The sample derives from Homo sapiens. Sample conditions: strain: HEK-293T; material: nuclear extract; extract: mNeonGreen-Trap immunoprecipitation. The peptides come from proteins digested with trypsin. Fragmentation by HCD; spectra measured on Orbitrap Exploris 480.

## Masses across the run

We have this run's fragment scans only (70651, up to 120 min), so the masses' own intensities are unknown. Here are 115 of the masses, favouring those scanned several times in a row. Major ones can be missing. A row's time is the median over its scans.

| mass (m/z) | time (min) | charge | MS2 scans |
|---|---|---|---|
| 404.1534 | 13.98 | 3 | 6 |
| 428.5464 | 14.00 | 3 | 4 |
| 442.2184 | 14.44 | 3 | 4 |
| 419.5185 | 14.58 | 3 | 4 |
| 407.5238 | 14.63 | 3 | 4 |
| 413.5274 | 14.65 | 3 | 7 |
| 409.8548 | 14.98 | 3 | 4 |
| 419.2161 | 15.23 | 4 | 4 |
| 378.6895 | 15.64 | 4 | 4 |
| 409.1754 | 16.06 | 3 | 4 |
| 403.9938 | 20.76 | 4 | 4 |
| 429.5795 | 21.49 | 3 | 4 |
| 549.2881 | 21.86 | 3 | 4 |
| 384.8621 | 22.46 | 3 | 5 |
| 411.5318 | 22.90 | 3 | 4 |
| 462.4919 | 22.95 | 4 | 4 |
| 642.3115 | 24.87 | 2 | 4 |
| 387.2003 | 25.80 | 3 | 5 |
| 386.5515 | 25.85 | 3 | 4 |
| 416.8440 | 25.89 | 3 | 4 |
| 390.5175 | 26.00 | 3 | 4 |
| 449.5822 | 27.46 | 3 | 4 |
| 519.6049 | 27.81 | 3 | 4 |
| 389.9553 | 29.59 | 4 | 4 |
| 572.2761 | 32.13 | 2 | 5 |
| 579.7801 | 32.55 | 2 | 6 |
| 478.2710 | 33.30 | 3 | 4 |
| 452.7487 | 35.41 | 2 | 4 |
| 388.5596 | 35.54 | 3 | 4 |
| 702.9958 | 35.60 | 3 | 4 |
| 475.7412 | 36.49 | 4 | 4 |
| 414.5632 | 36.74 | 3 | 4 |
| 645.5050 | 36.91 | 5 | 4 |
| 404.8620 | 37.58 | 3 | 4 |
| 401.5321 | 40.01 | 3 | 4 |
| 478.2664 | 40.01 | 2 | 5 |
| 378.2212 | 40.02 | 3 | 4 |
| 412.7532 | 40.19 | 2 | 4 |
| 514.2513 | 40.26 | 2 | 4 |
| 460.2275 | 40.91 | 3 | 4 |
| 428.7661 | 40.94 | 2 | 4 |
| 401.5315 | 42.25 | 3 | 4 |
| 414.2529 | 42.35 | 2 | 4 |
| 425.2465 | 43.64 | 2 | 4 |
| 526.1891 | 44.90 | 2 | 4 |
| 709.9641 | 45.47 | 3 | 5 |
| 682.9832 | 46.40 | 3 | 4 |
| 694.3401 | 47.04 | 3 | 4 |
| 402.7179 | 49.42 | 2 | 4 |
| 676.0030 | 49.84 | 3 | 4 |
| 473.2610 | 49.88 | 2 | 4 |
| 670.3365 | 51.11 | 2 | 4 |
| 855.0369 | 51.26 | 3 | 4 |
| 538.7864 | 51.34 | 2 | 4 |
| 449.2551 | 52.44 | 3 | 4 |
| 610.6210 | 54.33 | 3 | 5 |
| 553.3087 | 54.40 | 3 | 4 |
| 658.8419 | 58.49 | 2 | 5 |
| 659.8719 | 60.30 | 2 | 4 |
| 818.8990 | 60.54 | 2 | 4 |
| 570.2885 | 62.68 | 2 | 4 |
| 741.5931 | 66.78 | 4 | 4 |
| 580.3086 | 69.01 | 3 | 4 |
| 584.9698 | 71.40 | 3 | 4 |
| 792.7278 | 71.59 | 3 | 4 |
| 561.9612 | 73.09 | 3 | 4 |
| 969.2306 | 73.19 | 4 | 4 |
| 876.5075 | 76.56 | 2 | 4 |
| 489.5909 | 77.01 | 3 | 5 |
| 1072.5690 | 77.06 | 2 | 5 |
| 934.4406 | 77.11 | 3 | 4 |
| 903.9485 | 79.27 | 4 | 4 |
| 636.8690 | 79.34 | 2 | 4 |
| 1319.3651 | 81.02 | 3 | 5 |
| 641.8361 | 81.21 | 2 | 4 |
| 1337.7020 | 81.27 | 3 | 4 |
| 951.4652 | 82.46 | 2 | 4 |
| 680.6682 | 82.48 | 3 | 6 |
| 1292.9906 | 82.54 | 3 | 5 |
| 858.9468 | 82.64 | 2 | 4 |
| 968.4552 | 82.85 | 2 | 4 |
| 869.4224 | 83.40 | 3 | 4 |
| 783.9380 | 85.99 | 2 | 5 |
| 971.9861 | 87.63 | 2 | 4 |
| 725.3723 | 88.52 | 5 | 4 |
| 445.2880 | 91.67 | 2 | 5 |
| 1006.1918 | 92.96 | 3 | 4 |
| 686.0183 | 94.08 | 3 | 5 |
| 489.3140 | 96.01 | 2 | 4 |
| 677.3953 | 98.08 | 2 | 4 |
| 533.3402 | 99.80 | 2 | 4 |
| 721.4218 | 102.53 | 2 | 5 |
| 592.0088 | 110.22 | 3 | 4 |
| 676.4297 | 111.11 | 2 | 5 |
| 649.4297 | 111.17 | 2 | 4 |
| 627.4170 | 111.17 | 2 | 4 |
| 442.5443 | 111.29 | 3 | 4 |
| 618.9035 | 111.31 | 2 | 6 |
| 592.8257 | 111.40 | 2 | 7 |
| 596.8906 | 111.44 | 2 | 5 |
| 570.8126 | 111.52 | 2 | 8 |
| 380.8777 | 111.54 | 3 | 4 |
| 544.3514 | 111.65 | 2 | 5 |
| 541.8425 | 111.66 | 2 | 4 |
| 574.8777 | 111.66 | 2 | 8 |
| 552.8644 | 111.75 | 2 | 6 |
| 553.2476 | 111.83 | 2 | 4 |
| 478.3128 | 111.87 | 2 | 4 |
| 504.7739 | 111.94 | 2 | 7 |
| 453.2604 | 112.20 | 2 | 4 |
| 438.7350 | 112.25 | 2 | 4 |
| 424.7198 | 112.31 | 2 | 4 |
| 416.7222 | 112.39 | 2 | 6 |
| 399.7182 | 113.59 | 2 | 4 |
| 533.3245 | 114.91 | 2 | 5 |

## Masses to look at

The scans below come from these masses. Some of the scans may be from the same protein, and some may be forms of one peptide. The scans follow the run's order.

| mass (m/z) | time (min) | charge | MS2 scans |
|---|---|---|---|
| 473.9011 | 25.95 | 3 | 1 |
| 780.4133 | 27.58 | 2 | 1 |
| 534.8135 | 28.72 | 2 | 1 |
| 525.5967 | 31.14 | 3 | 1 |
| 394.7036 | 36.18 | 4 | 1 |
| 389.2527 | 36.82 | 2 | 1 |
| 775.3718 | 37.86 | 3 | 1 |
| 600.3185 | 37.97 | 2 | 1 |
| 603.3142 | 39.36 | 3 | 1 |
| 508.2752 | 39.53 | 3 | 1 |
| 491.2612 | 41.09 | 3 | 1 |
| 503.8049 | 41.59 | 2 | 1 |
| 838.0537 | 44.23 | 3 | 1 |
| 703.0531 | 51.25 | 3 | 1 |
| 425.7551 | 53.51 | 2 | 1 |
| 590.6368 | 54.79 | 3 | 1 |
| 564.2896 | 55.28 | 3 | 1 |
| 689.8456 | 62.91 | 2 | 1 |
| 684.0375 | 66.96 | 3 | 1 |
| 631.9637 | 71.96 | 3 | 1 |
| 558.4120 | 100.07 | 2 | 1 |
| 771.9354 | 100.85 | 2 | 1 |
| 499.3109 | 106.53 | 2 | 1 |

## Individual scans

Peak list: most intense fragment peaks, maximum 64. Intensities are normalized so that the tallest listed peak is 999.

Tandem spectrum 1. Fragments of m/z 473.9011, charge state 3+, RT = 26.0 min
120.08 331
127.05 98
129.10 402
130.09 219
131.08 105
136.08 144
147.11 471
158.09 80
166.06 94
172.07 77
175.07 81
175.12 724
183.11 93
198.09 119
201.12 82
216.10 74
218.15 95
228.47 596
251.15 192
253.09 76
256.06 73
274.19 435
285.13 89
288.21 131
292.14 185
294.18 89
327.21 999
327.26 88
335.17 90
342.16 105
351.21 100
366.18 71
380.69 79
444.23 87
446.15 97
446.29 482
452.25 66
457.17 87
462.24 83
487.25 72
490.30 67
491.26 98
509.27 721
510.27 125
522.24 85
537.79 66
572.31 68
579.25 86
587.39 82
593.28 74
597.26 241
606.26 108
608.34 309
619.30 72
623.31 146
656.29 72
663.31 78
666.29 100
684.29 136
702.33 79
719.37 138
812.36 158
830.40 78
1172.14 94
Proposed sequence: LHDSSGSQVGTGFK (confidence 0.99)
Peak identities: 509.27 y5+, 147.11 y1+, 129.10 y1-H2O+, 120.08 F immonium, 608.34 y6+, 597.26 b6+, 130.09 y1-NH3+, 251.15 b2+, 812.36 b8+, 719.37 y7-NH3+, 684.29 b7+, 198.09 int(GTG-H2O), 666.29 b7-H2O+, 351.21 y3+, 491.26 y5-H2O+, 294.18 y2+, 579.25 b6-H2O+, 522.24 b5-H2O+, 216.10 int(GTG), 366.18 b3+, 452.25 y4+

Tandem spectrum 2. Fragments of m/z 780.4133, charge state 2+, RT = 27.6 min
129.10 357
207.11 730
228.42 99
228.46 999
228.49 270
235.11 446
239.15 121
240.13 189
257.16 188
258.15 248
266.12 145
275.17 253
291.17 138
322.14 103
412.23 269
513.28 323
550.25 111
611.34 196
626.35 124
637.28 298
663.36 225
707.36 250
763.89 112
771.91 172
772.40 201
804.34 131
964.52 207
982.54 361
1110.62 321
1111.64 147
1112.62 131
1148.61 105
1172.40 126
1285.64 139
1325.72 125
Proposed sequence: SFSQKENLLTHQK (confidence 0.99)
Peak identities: 207.11 a2+, 235.11 b2+, 982.54 y8+, 129.10 y1-H2O+, 513.28 y4+, 1110.62 y9+, 412.23 y3+, 275.17 y2+, 707.36 b12++, 258.15 y2-NH3+, 663.36 y11++, 964.52 y8-H2O+, 772.40 parent-NH3++ 13C, 611.34 y10-NH3++, 257.16 y2-H2O+, 771.91 parent-NH3++, 266.12 int(HQ), 1285.64 b11+, 804.34 b7-NH3+, 1325.72 y11+, 1148.61 b10+, 322.14 b3+

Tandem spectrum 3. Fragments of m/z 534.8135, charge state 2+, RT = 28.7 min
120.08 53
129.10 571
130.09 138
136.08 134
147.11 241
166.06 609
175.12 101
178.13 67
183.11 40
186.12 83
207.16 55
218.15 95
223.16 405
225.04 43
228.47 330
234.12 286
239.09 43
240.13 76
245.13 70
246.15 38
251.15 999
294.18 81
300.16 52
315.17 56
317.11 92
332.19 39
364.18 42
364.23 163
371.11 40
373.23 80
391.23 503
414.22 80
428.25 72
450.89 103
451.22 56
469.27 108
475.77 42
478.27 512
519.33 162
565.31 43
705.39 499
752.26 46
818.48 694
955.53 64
Proposed sequence: IHIGEKPFK (confidence 0.95)
Peak identities: 251.15 b2+, 818.48 y7+, 129.10 y1-H2O+, 478.27 y8++, 391.23 y3+, 705.39 y6+, 223.16 a2+, 147.11 y1+, 364.23 b3+, 519.33 y4+, 130.09 y1-NH3+, 469.27 y8-H2O++, 294.18 y2+, 245.13 int(PF), 955.53 y8+, 315.17 int(GEK), 120.08 F immonium, 300.16 int(IGE)

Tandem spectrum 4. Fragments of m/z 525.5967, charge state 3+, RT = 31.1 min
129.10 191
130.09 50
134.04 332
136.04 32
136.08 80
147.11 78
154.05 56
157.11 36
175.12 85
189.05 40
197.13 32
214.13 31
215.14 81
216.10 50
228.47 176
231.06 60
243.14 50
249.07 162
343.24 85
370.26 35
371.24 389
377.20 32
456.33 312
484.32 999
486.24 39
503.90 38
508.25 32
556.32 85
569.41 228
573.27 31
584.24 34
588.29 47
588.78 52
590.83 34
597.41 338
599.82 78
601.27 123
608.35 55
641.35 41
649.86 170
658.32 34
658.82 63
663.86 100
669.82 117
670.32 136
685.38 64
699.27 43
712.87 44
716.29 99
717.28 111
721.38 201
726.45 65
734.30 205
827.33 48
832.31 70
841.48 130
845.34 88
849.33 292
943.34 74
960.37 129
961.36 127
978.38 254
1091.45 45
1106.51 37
Proposed sequence: RTIIIEDNRSQDD (confidence 0.99)
Peak identities: 484.32 b4+, 371.24 b3+, 597.41 b5+, 134.04 y1+, 456.33 a4+, 849.33 y7+, 978.38 y8+, 569.41 a5+, 734.30 y6+, 721.38 b12++, 249.07 y2+, 841.48 b7+, 960.37 y8-H2O+, 961.36 y8-NH3+, 717.28 y6-NH3+, 663.86 b11++, 716.29 y6-H2O+, 556.32 b9++, 343.24 a3+, 215.14 int(TI), 599.82 b10++, 832.31 y7-NH3+, 726.45 b6+, 231.06 y2-H2O+, 243.14 int(IE), 216.10 int(SQ), 1091.45 y9+, 712.87 b12-NH3++, 486.24 int(NRSQ), 590.83 b10-H2O++, 197.13 int(TI-H2O)

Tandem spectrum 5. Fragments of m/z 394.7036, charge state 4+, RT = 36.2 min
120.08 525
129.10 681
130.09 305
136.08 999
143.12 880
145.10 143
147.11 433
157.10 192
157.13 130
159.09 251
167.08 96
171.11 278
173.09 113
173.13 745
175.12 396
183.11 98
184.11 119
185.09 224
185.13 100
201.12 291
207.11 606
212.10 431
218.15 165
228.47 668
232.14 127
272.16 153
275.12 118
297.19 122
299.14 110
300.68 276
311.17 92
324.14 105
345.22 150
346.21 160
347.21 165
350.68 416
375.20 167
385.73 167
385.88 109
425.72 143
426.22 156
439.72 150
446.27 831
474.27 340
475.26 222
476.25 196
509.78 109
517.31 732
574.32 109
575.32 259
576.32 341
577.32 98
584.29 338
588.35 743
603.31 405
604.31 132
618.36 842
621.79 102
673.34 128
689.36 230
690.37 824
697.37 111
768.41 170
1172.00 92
Proposed sequence: SFWHHLALSGHQR (confidence 0.90)
Peak identities: 207.11 a2+, 120.08 F immonium, 175.12 y1+, 584.29 y5+, 159.09 W immonium, 768.41 y7+, 697.37 y6+, 385.88 y10+++, 509.78 y9++

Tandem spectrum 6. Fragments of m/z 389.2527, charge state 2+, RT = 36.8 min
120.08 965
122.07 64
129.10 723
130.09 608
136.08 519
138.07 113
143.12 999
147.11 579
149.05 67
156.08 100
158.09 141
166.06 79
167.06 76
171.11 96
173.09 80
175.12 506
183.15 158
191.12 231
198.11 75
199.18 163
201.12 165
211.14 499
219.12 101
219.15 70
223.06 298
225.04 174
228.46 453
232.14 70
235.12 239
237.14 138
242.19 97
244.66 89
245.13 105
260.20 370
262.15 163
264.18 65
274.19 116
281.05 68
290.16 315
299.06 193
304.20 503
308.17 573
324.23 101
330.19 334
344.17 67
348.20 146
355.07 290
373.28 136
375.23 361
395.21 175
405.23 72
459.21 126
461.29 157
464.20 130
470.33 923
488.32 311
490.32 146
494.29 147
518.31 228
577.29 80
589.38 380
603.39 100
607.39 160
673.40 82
Proposed sequence: HPGLILK (confidence 0.80) or anything else (confidence 0.20)
Peak identities: 129.10 y1-H2O+, 130.09 y1-NH3+, 147.11 y1+, 260.20 y2+, 235.12 b2+, 518.31 b5+, 490.32 a5+, 373.28 y3+, 242.19 y2-H2O+, 405.23 b4+

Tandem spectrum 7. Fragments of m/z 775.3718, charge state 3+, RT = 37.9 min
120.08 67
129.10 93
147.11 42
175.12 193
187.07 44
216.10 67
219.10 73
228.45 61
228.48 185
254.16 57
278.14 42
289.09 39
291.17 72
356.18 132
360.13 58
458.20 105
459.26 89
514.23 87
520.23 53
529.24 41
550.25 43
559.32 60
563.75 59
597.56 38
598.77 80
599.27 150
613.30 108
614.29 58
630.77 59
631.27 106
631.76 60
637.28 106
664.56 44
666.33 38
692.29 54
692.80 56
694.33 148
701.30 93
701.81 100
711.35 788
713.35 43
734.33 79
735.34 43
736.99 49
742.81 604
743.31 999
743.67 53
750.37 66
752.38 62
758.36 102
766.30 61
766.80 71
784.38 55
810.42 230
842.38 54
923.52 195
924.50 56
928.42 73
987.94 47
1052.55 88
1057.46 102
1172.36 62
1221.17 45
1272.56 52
Proposed sequence: QRNDVGGGGSESQELVPRPGGNN (confidence 0.99)
Peak identities: 711.35 y7+, 810.42 y8+, 923.52 y9+, 694.33 y7-NH3+, 356.18 y7++, 613.30 b5+, 458.20 y5+, 1057.46 b11+, 701.30 b14++, 1052.55 y10+, 514.23 b4+, 928.42 b10+, 563.75 b12-H2O++, 614.29 y6+, 692.80 b14-NH3++, 784.38 b8+, 692.29 b14-H2O++, 520.23 b11-H2O++, 1272.56 b13+, 529.24 b11++

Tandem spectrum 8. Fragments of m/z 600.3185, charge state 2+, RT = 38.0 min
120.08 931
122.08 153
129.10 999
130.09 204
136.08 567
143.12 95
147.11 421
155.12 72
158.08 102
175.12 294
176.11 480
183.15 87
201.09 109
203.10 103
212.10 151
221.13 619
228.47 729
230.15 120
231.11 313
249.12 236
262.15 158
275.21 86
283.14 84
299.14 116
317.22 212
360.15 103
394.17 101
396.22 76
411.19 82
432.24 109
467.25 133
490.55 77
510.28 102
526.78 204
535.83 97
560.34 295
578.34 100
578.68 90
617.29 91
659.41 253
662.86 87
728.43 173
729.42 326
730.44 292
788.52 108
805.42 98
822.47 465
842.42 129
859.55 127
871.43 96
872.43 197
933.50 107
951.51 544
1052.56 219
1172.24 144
Proposed sequence: FTEYVKDGLK (confidence 0.99)
Peak identities: 129.10 y1-H2O+, 120.08 F immonium, 221.13 a2+, 136.08 Y immonium, 951.51 y8+, 822.47 y7+, 147.11 y1+, 231.11 b2-H2O+, 560.34 y5+, 659.41 y6+, 249.12 b2+, 1052.56 y9+, 317.22 y3+, 130.09 y1-NH3+, 526.78 y9++, 467.25 y8-H2O++, 432.24 y4+, 933.50 y8-H2O+, 360.15 b3-H2O+

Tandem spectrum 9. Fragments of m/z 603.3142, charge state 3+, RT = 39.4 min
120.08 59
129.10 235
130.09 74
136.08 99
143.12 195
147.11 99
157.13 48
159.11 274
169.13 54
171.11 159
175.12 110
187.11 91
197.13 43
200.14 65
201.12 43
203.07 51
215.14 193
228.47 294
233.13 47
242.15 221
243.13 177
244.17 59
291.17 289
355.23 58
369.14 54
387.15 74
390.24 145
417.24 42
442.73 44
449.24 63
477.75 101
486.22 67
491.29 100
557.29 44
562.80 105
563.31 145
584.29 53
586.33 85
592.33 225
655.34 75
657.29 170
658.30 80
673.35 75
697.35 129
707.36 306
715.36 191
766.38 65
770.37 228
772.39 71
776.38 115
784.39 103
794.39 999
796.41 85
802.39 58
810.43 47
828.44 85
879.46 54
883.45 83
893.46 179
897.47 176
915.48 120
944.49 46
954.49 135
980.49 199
Proposed sequence: IEAKN[Deamidated]GTLSVSDTTVGSK (confidence 0.95)
Peak identities: 794.39 y8+, 707.36 y7+, 291.17 y3+, 129.10 y1-H2O+, 592.33 y6+, 980.49 y10+, 215.14 a2+, 715.36 b7+, 893.46 y9+, 243.13 b2+, 897.47 b9-H2O+, 390.24 y4+, 697.35 b7-H2O+, 915.48 b9+, 776.38 y8-H2O+, 491.29 y5+, 147.11 y1+, 187.11 y4-NH3++, 828.44 b8+, 130.09 y1-NH3+, 200.14 int(AK), 449.24 b9-H2O++, 203.07 int(SD), 810.43 b8-H2O+, 557.29 b5+, 201.12 int(LS)

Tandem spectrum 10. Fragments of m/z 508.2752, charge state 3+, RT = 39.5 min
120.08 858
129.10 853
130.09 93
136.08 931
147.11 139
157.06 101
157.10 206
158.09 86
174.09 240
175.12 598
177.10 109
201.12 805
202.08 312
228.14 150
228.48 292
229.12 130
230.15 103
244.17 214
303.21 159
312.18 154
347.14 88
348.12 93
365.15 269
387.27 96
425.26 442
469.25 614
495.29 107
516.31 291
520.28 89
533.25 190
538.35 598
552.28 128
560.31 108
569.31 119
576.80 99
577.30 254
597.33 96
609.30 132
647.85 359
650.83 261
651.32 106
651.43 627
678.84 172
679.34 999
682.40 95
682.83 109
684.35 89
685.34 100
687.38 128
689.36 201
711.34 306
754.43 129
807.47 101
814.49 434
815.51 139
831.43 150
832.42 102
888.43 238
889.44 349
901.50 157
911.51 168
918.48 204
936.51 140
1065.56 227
Proposed sequence: DITKEEYKEIVR (confidence 0.95)
Peak identities: 136.08 Y immonium, 201.12 a2+, 175.12 y1+, 647.85 y10++, 516.31 y4+, 1065.56 y8+, 936.51 y7+, 229.12 b2+, 807.47 y6+, 597.33 y9++, 387.27 y3+, 158.09 y1-NH3+
Probable second peptide in the scan: NSYLILHR/2 at m/z 508.29, with 202.08 b2+, 312.18 y2+, 365.15 b3+, 425.26 y3+, 538.35 y4+, 651.43 y5+, 814.49 y6+

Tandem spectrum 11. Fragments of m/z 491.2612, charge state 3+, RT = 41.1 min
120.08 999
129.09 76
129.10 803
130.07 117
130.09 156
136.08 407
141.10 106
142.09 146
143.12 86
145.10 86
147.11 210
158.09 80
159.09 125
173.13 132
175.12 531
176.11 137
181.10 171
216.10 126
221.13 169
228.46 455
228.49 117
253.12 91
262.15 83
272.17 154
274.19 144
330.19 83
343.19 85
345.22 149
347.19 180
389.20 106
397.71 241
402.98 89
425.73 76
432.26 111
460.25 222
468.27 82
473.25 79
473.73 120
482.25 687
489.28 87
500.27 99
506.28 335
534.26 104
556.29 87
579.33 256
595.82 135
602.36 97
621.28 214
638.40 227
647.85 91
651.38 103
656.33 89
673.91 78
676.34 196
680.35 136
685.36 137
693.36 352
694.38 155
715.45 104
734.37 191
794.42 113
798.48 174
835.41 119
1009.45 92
Proposed sequence: LSQSGHM[Oxidation]LLNLSR (confidence 0.90)
Peak identities: 175.12 y1+, 798.48 y7-CH4SO+, 173.13 a2+, 715.45 y6+, 500.27 y8++, 602.36 y5+, 489.28 y4+, 262.15 y2+, 468.27 y8-CH4SO++, 158.09 y1-NH3+

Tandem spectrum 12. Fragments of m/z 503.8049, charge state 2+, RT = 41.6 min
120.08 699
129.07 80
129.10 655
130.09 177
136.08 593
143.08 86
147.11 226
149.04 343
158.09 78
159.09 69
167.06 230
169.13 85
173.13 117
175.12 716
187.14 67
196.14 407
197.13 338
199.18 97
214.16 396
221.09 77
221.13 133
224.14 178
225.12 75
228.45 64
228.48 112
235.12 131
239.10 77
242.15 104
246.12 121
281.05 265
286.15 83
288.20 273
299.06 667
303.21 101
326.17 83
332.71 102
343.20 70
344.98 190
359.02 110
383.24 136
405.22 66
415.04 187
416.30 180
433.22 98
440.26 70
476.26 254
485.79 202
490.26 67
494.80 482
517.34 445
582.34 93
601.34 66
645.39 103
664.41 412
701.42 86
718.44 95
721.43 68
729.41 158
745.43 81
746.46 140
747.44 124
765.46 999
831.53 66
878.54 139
Proposed sequence: QLTFTLKR (confidence 0.99)
Peak identities: 765.46 y6+, 175.12 y1+, 120.08 F immonium, 494.80 parent-H2O++, 517.34 y4+, 664.41 y5+, 214.16 a2+, 416.30 y3+, 224.14 b2-H2O+, 878.54 y7+, 383.24 y6++, 747.44 y6-H2O+, 242.15 b2+, 332.71 y5++, 303.21 y2+, 326.17 b3-NH3+, 158.09 y1-NH3+, 225.12 b2-NH3+, 343.20 b3+, 490.26 b4+

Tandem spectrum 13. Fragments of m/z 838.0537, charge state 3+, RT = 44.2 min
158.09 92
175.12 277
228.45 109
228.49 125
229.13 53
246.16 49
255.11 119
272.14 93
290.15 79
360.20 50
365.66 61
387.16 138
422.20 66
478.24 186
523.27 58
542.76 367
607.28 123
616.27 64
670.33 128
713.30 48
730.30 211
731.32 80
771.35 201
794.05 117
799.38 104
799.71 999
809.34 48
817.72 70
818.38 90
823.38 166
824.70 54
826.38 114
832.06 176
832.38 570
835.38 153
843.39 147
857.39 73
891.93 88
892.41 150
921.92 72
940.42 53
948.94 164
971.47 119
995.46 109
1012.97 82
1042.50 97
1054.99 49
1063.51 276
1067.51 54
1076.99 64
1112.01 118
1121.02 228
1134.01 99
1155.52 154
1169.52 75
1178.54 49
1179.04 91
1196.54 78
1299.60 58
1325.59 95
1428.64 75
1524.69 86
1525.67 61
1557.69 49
Proposed sequence: DRDTQNLQAQEEEREFYNAR (confidence 0.99)
Peak identities: 799.71 y19+++, 832.38 parent-NH3+++, 542.76 y8++, 175.12 y1+, 1063.51 y17++, 1121.02 y18++, 730.30 b6+, 771.35 y12++, 478.24 y7++, 832.06 parent-H2O+++, 948.94 y15++, 835.38 y13++, 843.39 b7+, 387.16 b3+, 670.33 y5+, 607.28 y9++, 971.47 b8+, 255.11 b2-NH3+, 1112.01 y18-H2O++, 826.38 b7-NH3+, 995.46 b16++, 799.38 y6+, 1134.01 b18++, 1042.50 b9+, 1325.59 y10-NH3+, 272.14 b2+, 158.09 y1-NH3+, 891.93 y14++, 1524.69 y12-NH3+, 1012.97 y16++, 1196.54 y9-NH3+, 1169.52 b19++, 1428.64 b12+, 857.39 b14++, 921.92 b15++, 422.20 b7++, 616.27 b5+, 1076.99 b17++, 365.66 b6++, 523.27 y4+, 1299.60 b11+, 1067.51 y8-NH3+, 940.42 y15-NH3++, 229.13 y2-NH3+, 360.20 y3+, 246.16 y2+, 1557.69 b13+, 1054.99 y17-NH3++, 713.30 b6-NH3+

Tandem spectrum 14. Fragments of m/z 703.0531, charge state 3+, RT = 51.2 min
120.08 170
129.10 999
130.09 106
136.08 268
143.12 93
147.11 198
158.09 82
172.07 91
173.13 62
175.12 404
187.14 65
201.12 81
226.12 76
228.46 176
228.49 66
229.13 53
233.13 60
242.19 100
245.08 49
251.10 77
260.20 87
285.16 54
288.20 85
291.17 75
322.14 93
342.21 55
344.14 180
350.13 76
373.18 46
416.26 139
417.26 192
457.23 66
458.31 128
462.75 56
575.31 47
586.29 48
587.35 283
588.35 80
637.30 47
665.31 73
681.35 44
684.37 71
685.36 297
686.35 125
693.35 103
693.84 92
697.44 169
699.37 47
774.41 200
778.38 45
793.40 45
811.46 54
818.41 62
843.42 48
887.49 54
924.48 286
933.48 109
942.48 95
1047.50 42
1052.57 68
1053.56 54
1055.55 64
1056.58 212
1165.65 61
Proposed sequence: LKEDQQTVLKPQFYEIK (confidence 0.99)
Peak identities: 129.10 y1-H2O+, 924.48 y7+, 136.08 Y immonium, 147.11 y1+, 120.08 F immonium, 933.48 y15++, 130.09 y1-NH3+, 242.19 b2+, 942.48 b8+, 260.20 y2+, 1052.57 y8+, 1055.55 b9+, 1165.65 y9+, 462.75 y7++, 811.46 y13++, 843.42 b7+, 699.37 y5+, 373.18 int(PQF), 778.38 int(PQFYEI), 681.35 y5-H2O+

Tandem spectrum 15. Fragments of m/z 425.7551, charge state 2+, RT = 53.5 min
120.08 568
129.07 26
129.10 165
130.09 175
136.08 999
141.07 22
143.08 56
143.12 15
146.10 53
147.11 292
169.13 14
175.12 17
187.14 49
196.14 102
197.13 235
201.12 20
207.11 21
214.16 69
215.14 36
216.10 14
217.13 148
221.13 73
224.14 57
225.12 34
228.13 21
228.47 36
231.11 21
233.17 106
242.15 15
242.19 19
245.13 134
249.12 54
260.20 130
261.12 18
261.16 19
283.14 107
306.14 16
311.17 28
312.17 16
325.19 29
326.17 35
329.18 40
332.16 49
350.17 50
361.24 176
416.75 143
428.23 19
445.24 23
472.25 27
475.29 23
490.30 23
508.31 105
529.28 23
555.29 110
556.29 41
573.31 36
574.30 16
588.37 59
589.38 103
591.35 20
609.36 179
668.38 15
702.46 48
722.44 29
Compared with scan 12, this peptide measures about 156.10 Da lighter. Shared peaks include that scan's b2+. Shifted by that mass: scan 12's y2+ to 147.11 (y1+ here), y3+ to 260.20 (y2+ here), y4+ to 361.24 (y3+ here), y5+ to 508.31 (y4+ here), y6+ to 609.36 (y5+ here).
Proposed sequence: QLTFTLK (confidence 0.99)
Peak identities: 120.08 F immonium, 147.11 y1+, 609.36 y5+, 361.24 y3+, 130.09 y1-NH3+, 129.10 y1-H2O+, 416.75 parent-H2O++, 260.20 y2+, 508.31 y4+, 214.16 a2+, 224.14 b2-H2O+, 350.17 int(TFT), 332.16 int(TFT-H2O), 573.31 b5-H2O+, 326.17 b3-NH3+, 225.12 b2-NH3+, 722.44 y6+, 325.19 b3-H2O+, 472.25 b4-H2O+, 490.30 y4-H2O+, 591.35 y5-H2O+, 242.19 y2-H2O+, 242.15 b2+

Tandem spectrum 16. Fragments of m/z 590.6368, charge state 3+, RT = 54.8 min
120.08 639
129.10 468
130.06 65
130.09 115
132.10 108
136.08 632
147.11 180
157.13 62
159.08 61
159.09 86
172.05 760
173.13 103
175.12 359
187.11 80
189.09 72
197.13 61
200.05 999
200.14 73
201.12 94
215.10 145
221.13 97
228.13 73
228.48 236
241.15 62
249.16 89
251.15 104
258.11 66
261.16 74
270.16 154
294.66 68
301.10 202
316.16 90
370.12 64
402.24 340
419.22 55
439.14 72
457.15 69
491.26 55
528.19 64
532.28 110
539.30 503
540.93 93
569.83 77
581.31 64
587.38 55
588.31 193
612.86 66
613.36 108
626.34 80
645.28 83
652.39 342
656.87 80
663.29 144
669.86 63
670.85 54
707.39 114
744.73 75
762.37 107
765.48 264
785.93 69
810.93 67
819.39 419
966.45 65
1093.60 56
Proposed sequence: unidentified

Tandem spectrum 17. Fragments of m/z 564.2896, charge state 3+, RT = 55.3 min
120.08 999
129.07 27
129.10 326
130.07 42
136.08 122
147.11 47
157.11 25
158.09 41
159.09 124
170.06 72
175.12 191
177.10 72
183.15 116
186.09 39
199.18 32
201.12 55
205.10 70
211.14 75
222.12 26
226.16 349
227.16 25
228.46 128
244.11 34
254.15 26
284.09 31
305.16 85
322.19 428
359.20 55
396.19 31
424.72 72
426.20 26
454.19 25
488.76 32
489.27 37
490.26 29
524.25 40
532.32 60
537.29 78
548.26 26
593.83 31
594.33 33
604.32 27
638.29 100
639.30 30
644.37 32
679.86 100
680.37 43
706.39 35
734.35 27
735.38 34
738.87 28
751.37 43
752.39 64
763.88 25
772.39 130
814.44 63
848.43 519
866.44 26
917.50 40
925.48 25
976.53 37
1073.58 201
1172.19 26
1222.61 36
Proposed sequence: FGQGDLPKPINSDFR (confidence 0.99)
Peak identities: 120.08 F immonium, 848.43 y7+, 322.19 y2+, 226.16 int(PK), 1073.58 y9+, 175.12 y1+, 772.39 y14++, 183.15 int(LP-CO), 638.29 y5+, 679.86 y12++, 305.16 a3+, 537.29 y9++, 211.14 int(LP), 424.72 y7++, 177.10 a2+, 205.10 b2+, 751.37 y6+, 158.09 y1-NH3+, 524.25 y4+, 186.09 int(GQ), 489.27 y8++ 13C, 976.53 y8+, 735.38 y13-NH3++, 594.33 y10++ 13C, 488.76 y8++, 593.83 y10++, 734.35 y6-NH3+, 763.88 y14-NH3++

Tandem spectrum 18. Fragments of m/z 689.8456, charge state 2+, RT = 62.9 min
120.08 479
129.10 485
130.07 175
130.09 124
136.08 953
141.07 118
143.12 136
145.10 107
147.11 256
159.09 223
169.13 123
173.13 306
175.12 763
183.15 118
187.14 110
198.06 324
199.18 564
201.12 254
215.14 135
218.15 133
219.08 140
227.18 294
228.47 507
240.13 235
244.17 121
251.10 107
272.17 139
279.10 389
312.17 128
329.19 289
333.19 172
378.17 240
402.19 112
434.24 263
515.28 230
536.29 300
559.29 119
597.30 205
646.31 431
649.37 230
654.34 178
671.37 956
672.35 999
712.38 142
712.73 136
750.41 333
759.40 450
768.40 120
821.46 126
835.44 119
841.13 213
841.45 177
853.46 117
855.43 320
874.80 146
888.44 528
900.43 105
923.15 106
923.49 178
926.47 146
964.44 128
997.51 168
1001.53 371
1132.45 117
Proposed sequence: YDVLELSTEPGR (confidence 0.99)
Peak identities: 136.08 Y immonium, 175.12 y1+, 888.44 y8+, 759.40 y7+, 646.31 y6+, 279.10 b2+, 1001.53 y9+, 329.19 y3+, 378.17 b3+, 312.17 y3-NH3+, 559.29 y5+, 251.10 a2+

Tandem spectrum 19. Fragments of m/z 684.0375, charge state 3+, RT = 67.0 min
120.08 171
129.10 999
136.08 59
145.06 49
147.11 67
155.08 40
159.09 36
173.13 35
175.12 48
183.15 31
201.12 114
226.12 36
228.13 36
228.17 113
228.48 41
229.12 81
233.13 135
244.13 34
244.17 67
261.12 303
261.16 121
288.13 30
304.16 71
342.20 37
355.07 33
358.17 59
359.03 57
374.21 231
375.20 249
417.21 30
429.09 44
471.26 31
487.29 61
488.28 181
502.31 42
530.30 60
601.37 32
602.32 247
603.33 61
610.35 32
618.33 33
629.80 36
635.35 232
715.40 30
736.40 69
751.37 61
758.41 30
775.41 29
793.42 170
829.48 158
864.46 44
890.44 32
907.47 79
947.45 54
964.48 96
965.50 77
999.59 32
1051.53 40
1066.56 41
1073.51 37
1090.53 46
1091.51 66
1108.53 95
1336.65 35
Proposed sequence: VKPYIIDLGSGNGTFLNNK (confidence 0.99)
Peak identities: 129.10 y1-H2O+, 261.12 int(PY), 375.20 y3+, 602.32 y12-H2O++, 635.35 y5+, 374.21 int(PYI), 488.28 b4+, 120.08 F immonium, 793.42 y7+, 829.48 b7+, 233.13 int(PY-CO), 261.16 y2+, 201.12 int(ID-CO), 228.17 b2+, 964.48 y9+, 1108.53 y11+, 229.12 int(ID), 907.47 y8+, 736.40 y6+, 147.11 y1+, 1091.51 y11-NH3+, 487.29 int(PYII), 136.08 Y immonium, 358.17 y3-NH3+, 947.45 y9-NH3+, 145.06 int(GS), 1090.53 y11-H2O+, 1051.53 y10+, 342.20 int(IID), 228.13 int(LN), 1336.65 y13+, 244.13 y2-NH3+, 618.33 y5-NH3+, 601.37 b5+, 999.59 b9+, 890.44 y8-NH3+, 471.26 b4-NH3+, 715.40 int(PYIIDL), 775.41 y7-H2O+

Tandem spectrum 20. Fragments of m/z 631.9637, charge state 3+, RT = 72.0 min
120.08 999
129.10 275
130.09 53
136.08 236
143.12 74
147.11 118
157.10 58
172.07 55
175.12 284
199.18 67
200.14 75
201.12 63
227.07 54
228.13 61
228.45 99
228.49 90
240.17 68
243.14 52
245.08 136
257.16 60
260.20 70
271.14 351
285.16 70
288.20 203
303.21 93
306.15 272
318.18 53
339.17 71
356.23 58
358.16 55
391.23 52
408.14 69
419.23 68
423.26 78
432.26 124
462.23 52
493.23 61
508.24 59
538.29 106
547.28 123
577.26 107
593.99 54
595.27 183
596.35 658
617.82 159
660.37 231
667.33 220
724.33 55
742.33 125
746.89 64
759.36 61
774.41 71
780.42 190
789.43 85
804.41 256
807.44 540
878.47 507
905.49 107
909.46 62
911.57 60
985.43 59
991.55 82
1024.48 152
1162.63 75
Proposed sequence: KTYDSFQDELEDYIK (confidence 0.99)
Peak identities: 120.08 F immonium, 129.10 y1-H2O+, 136.08 Y immonium, 667.33 y5+, 780.42 y6+, 595.27 b5+, 1024.48 y8+, 742.33 b6+, 147.11 y1+, 577.26 b5-H2O+, 538.29 y4+, 423.26 y3+, 260.20 y2+, 408.14 int(EDY), 909.46 y7+, 985.43 b8+, 508.24 b4+, 724.33 b6-H2O+, 130.09 y1-NH3+

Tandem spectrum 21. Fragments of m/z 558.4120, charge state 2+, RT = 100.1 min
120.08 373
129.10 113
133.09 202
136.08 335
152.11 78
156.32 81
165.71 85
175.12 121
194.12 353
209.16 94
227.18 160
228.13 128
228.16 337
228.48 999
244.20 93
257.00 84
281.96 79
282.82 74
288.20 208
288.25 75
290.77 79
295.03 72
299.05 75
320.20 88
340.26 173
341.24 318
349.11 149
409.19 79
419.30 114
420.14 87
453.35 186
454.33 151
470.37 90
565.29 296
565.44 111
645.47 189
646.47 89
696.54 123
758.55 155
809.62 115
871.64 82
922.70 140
Proposed sequence: unidentified

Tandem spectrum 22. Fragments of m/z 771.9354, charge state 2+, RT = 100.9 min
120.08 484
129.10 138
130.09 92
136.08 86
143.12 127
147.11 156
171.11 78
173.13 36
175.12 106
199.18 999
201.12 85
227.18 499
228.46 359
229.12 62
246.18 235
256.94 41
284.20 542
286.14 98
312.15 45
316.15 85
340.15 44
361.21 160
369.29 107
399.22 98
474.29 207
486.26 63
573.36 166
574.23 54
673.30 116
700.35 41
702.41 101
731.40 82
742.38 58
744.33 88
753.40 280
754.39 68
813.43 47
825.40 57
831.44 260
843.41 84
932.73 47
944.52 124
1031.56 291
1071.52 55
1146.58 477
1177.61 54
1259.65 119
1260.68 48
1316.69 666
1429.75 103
Proposed sequence: ILGLDSLEEVLDVK (confidence 0.99)
Peak identities: 199.18 a2+, 1316.69 y12+, 284.20 b3+, 227.18 b2+, 1146.58 y10+, 1031.56 y9+, 831.44 y7+, 246.18 y2+, 474.29 y4+, 573.36 y5+, 361.21 y3+, 147.11 y1+, 129.10 y1-H2O+, 143.12 int(LG-CO), 944.52 y8+, 702.41 y6+, 399.22 int(LGLD), 286.14 int(GLD), 130.09 y1-NH3+, 201.12 int(SL), 171.11 int(LG), 229.12 int(LD), 813.43 y7-H2O+

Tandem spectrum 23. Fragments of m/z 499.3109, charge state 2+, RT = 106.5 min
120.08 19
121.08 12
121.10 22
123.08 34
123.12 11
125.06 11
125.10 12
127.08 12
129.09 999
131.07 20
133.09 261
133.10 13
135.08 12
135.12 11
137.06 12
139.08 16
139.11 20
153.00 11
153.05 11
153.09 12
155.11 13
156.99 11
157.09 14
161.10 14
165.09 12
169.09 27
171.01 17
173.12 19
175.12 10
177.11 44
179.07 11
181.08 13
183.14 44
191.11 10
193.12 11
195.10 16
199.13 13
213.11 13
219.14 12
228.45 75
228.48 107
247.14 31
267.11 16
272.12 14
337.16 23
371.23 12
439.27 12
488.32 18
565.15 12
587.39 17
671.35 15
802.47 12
Proposed sequence: NAKPVSILR (confidence 0.45) or anything else (confidence 0.55)
Peak identities: 488.32 y4+, 587.39 y5+, 175.12 y1+

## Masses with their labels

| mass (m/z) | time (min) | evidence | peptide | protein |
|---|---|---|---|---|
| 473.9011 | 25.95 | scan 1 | LHDSSGSQVGTGFK | RANBP2 |
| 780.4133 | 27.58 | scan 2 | SFSQKENLLTHQK | ZNF146 |
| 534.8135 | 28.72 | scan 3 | IHIGEKPFK | ZNF146 (or a close relative) |
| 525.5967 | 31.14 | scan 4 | RTIIIEDNRSQDD | TIMM21 |
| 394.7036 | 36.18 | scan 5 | SFWHHLALSGHQR | ZNF322 |
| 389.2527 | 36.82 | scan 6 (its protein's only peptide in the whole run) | HPGLILK (uncertain) | CABIN1, if the peptide is right (rests on one peptide) |
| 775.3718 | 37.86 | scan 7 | QRNDVGGGGSESQELVPRPGGNN | SNIP1 |
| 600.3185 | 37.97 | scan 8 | FTEYVKDGLK | TIMM21 |
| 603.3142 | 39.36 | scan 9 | IEAKN[Deamidated]GTLSVSDTTVGSK | NOL10 |
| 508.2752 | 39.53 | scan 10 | DITKEEYKEIVR | SCAF11 |
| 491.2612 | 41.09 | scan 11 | LSQSGHM[Oxidation]LLNLSR | RANBP2 (or a close relative) |
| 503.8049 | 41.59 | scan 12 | QLTFTLKR | NOL10 |
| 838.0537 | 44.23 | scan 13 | DRDTQNLQAQEEEREFYNAR | SNIP1 |
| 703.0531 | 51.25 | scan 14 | LKEDQQTVLKPQFYEIK | NOL10 |
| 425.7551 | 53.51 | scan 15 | QLTFTLK | NOL10 |
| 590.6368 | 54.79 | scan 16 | no label | - |
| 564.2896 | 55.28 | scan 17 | FGQGDLPKPINSDFR | RANBP2 |
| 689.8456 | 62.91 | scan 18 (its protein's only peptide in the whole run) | YDVLELSTEPGR | PLEKHH3 (rests on one peptide) |
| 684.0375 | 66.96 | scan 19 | VKPYIIDLGSGNGTFLNNK | SNIP1 |
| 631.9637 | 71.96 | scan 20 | KTYDSFQDELEDYIK | KRCC1 (or a close relative) |
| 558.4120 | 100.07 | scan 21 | no label | - |
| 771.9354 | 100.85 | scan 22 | ILGLDSLEEVLDVK | DEPDC1B |
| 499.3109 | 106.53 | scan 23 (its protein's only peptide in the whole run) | NAKPVSILR (only a guess) | STK3, if the peptide is right (rests on one peptide) |

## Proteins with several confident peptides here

- Scans 1, 11 and 17: 3 peptides of E3 SUMO-protein ligase RanBP2 (RANBP2, P49792). These scans cover residues 351-363, 1459-1473 and 1829-1842 of its 3224 residues. 1 of the peptides could also come from a close relative.
- Scans 2 and 3: 2 peptides of Zinc finger protein OZF (ZNF146, Q15072). These scans cover residues 80-92 and 149-157 of its 292 residues. 1 of the peptides could also come from a close relative.
- Scans 4 and 8: 2 peptides of Mitochondrial import inner membrane translocase subunit Tim21 (TIMM21, Q9BVV7). These scans cover residues 180-189 and 236-248 of its 248 residues.
- Scans 7, 13 and 19: 3 peptides of Smad nuclear-interacting protein 1 (SNIP1, Q8TAD8). These scans cover residues 166-185, 191-213 and 324-342 of its 396 residues.
- Scans 9, 12, 14 and 15: 4 peptides of Nucleolar protein 10 (NOL10, Q9BSC4). These scans cover residues 580-596 and 624-649 of its 688 residues.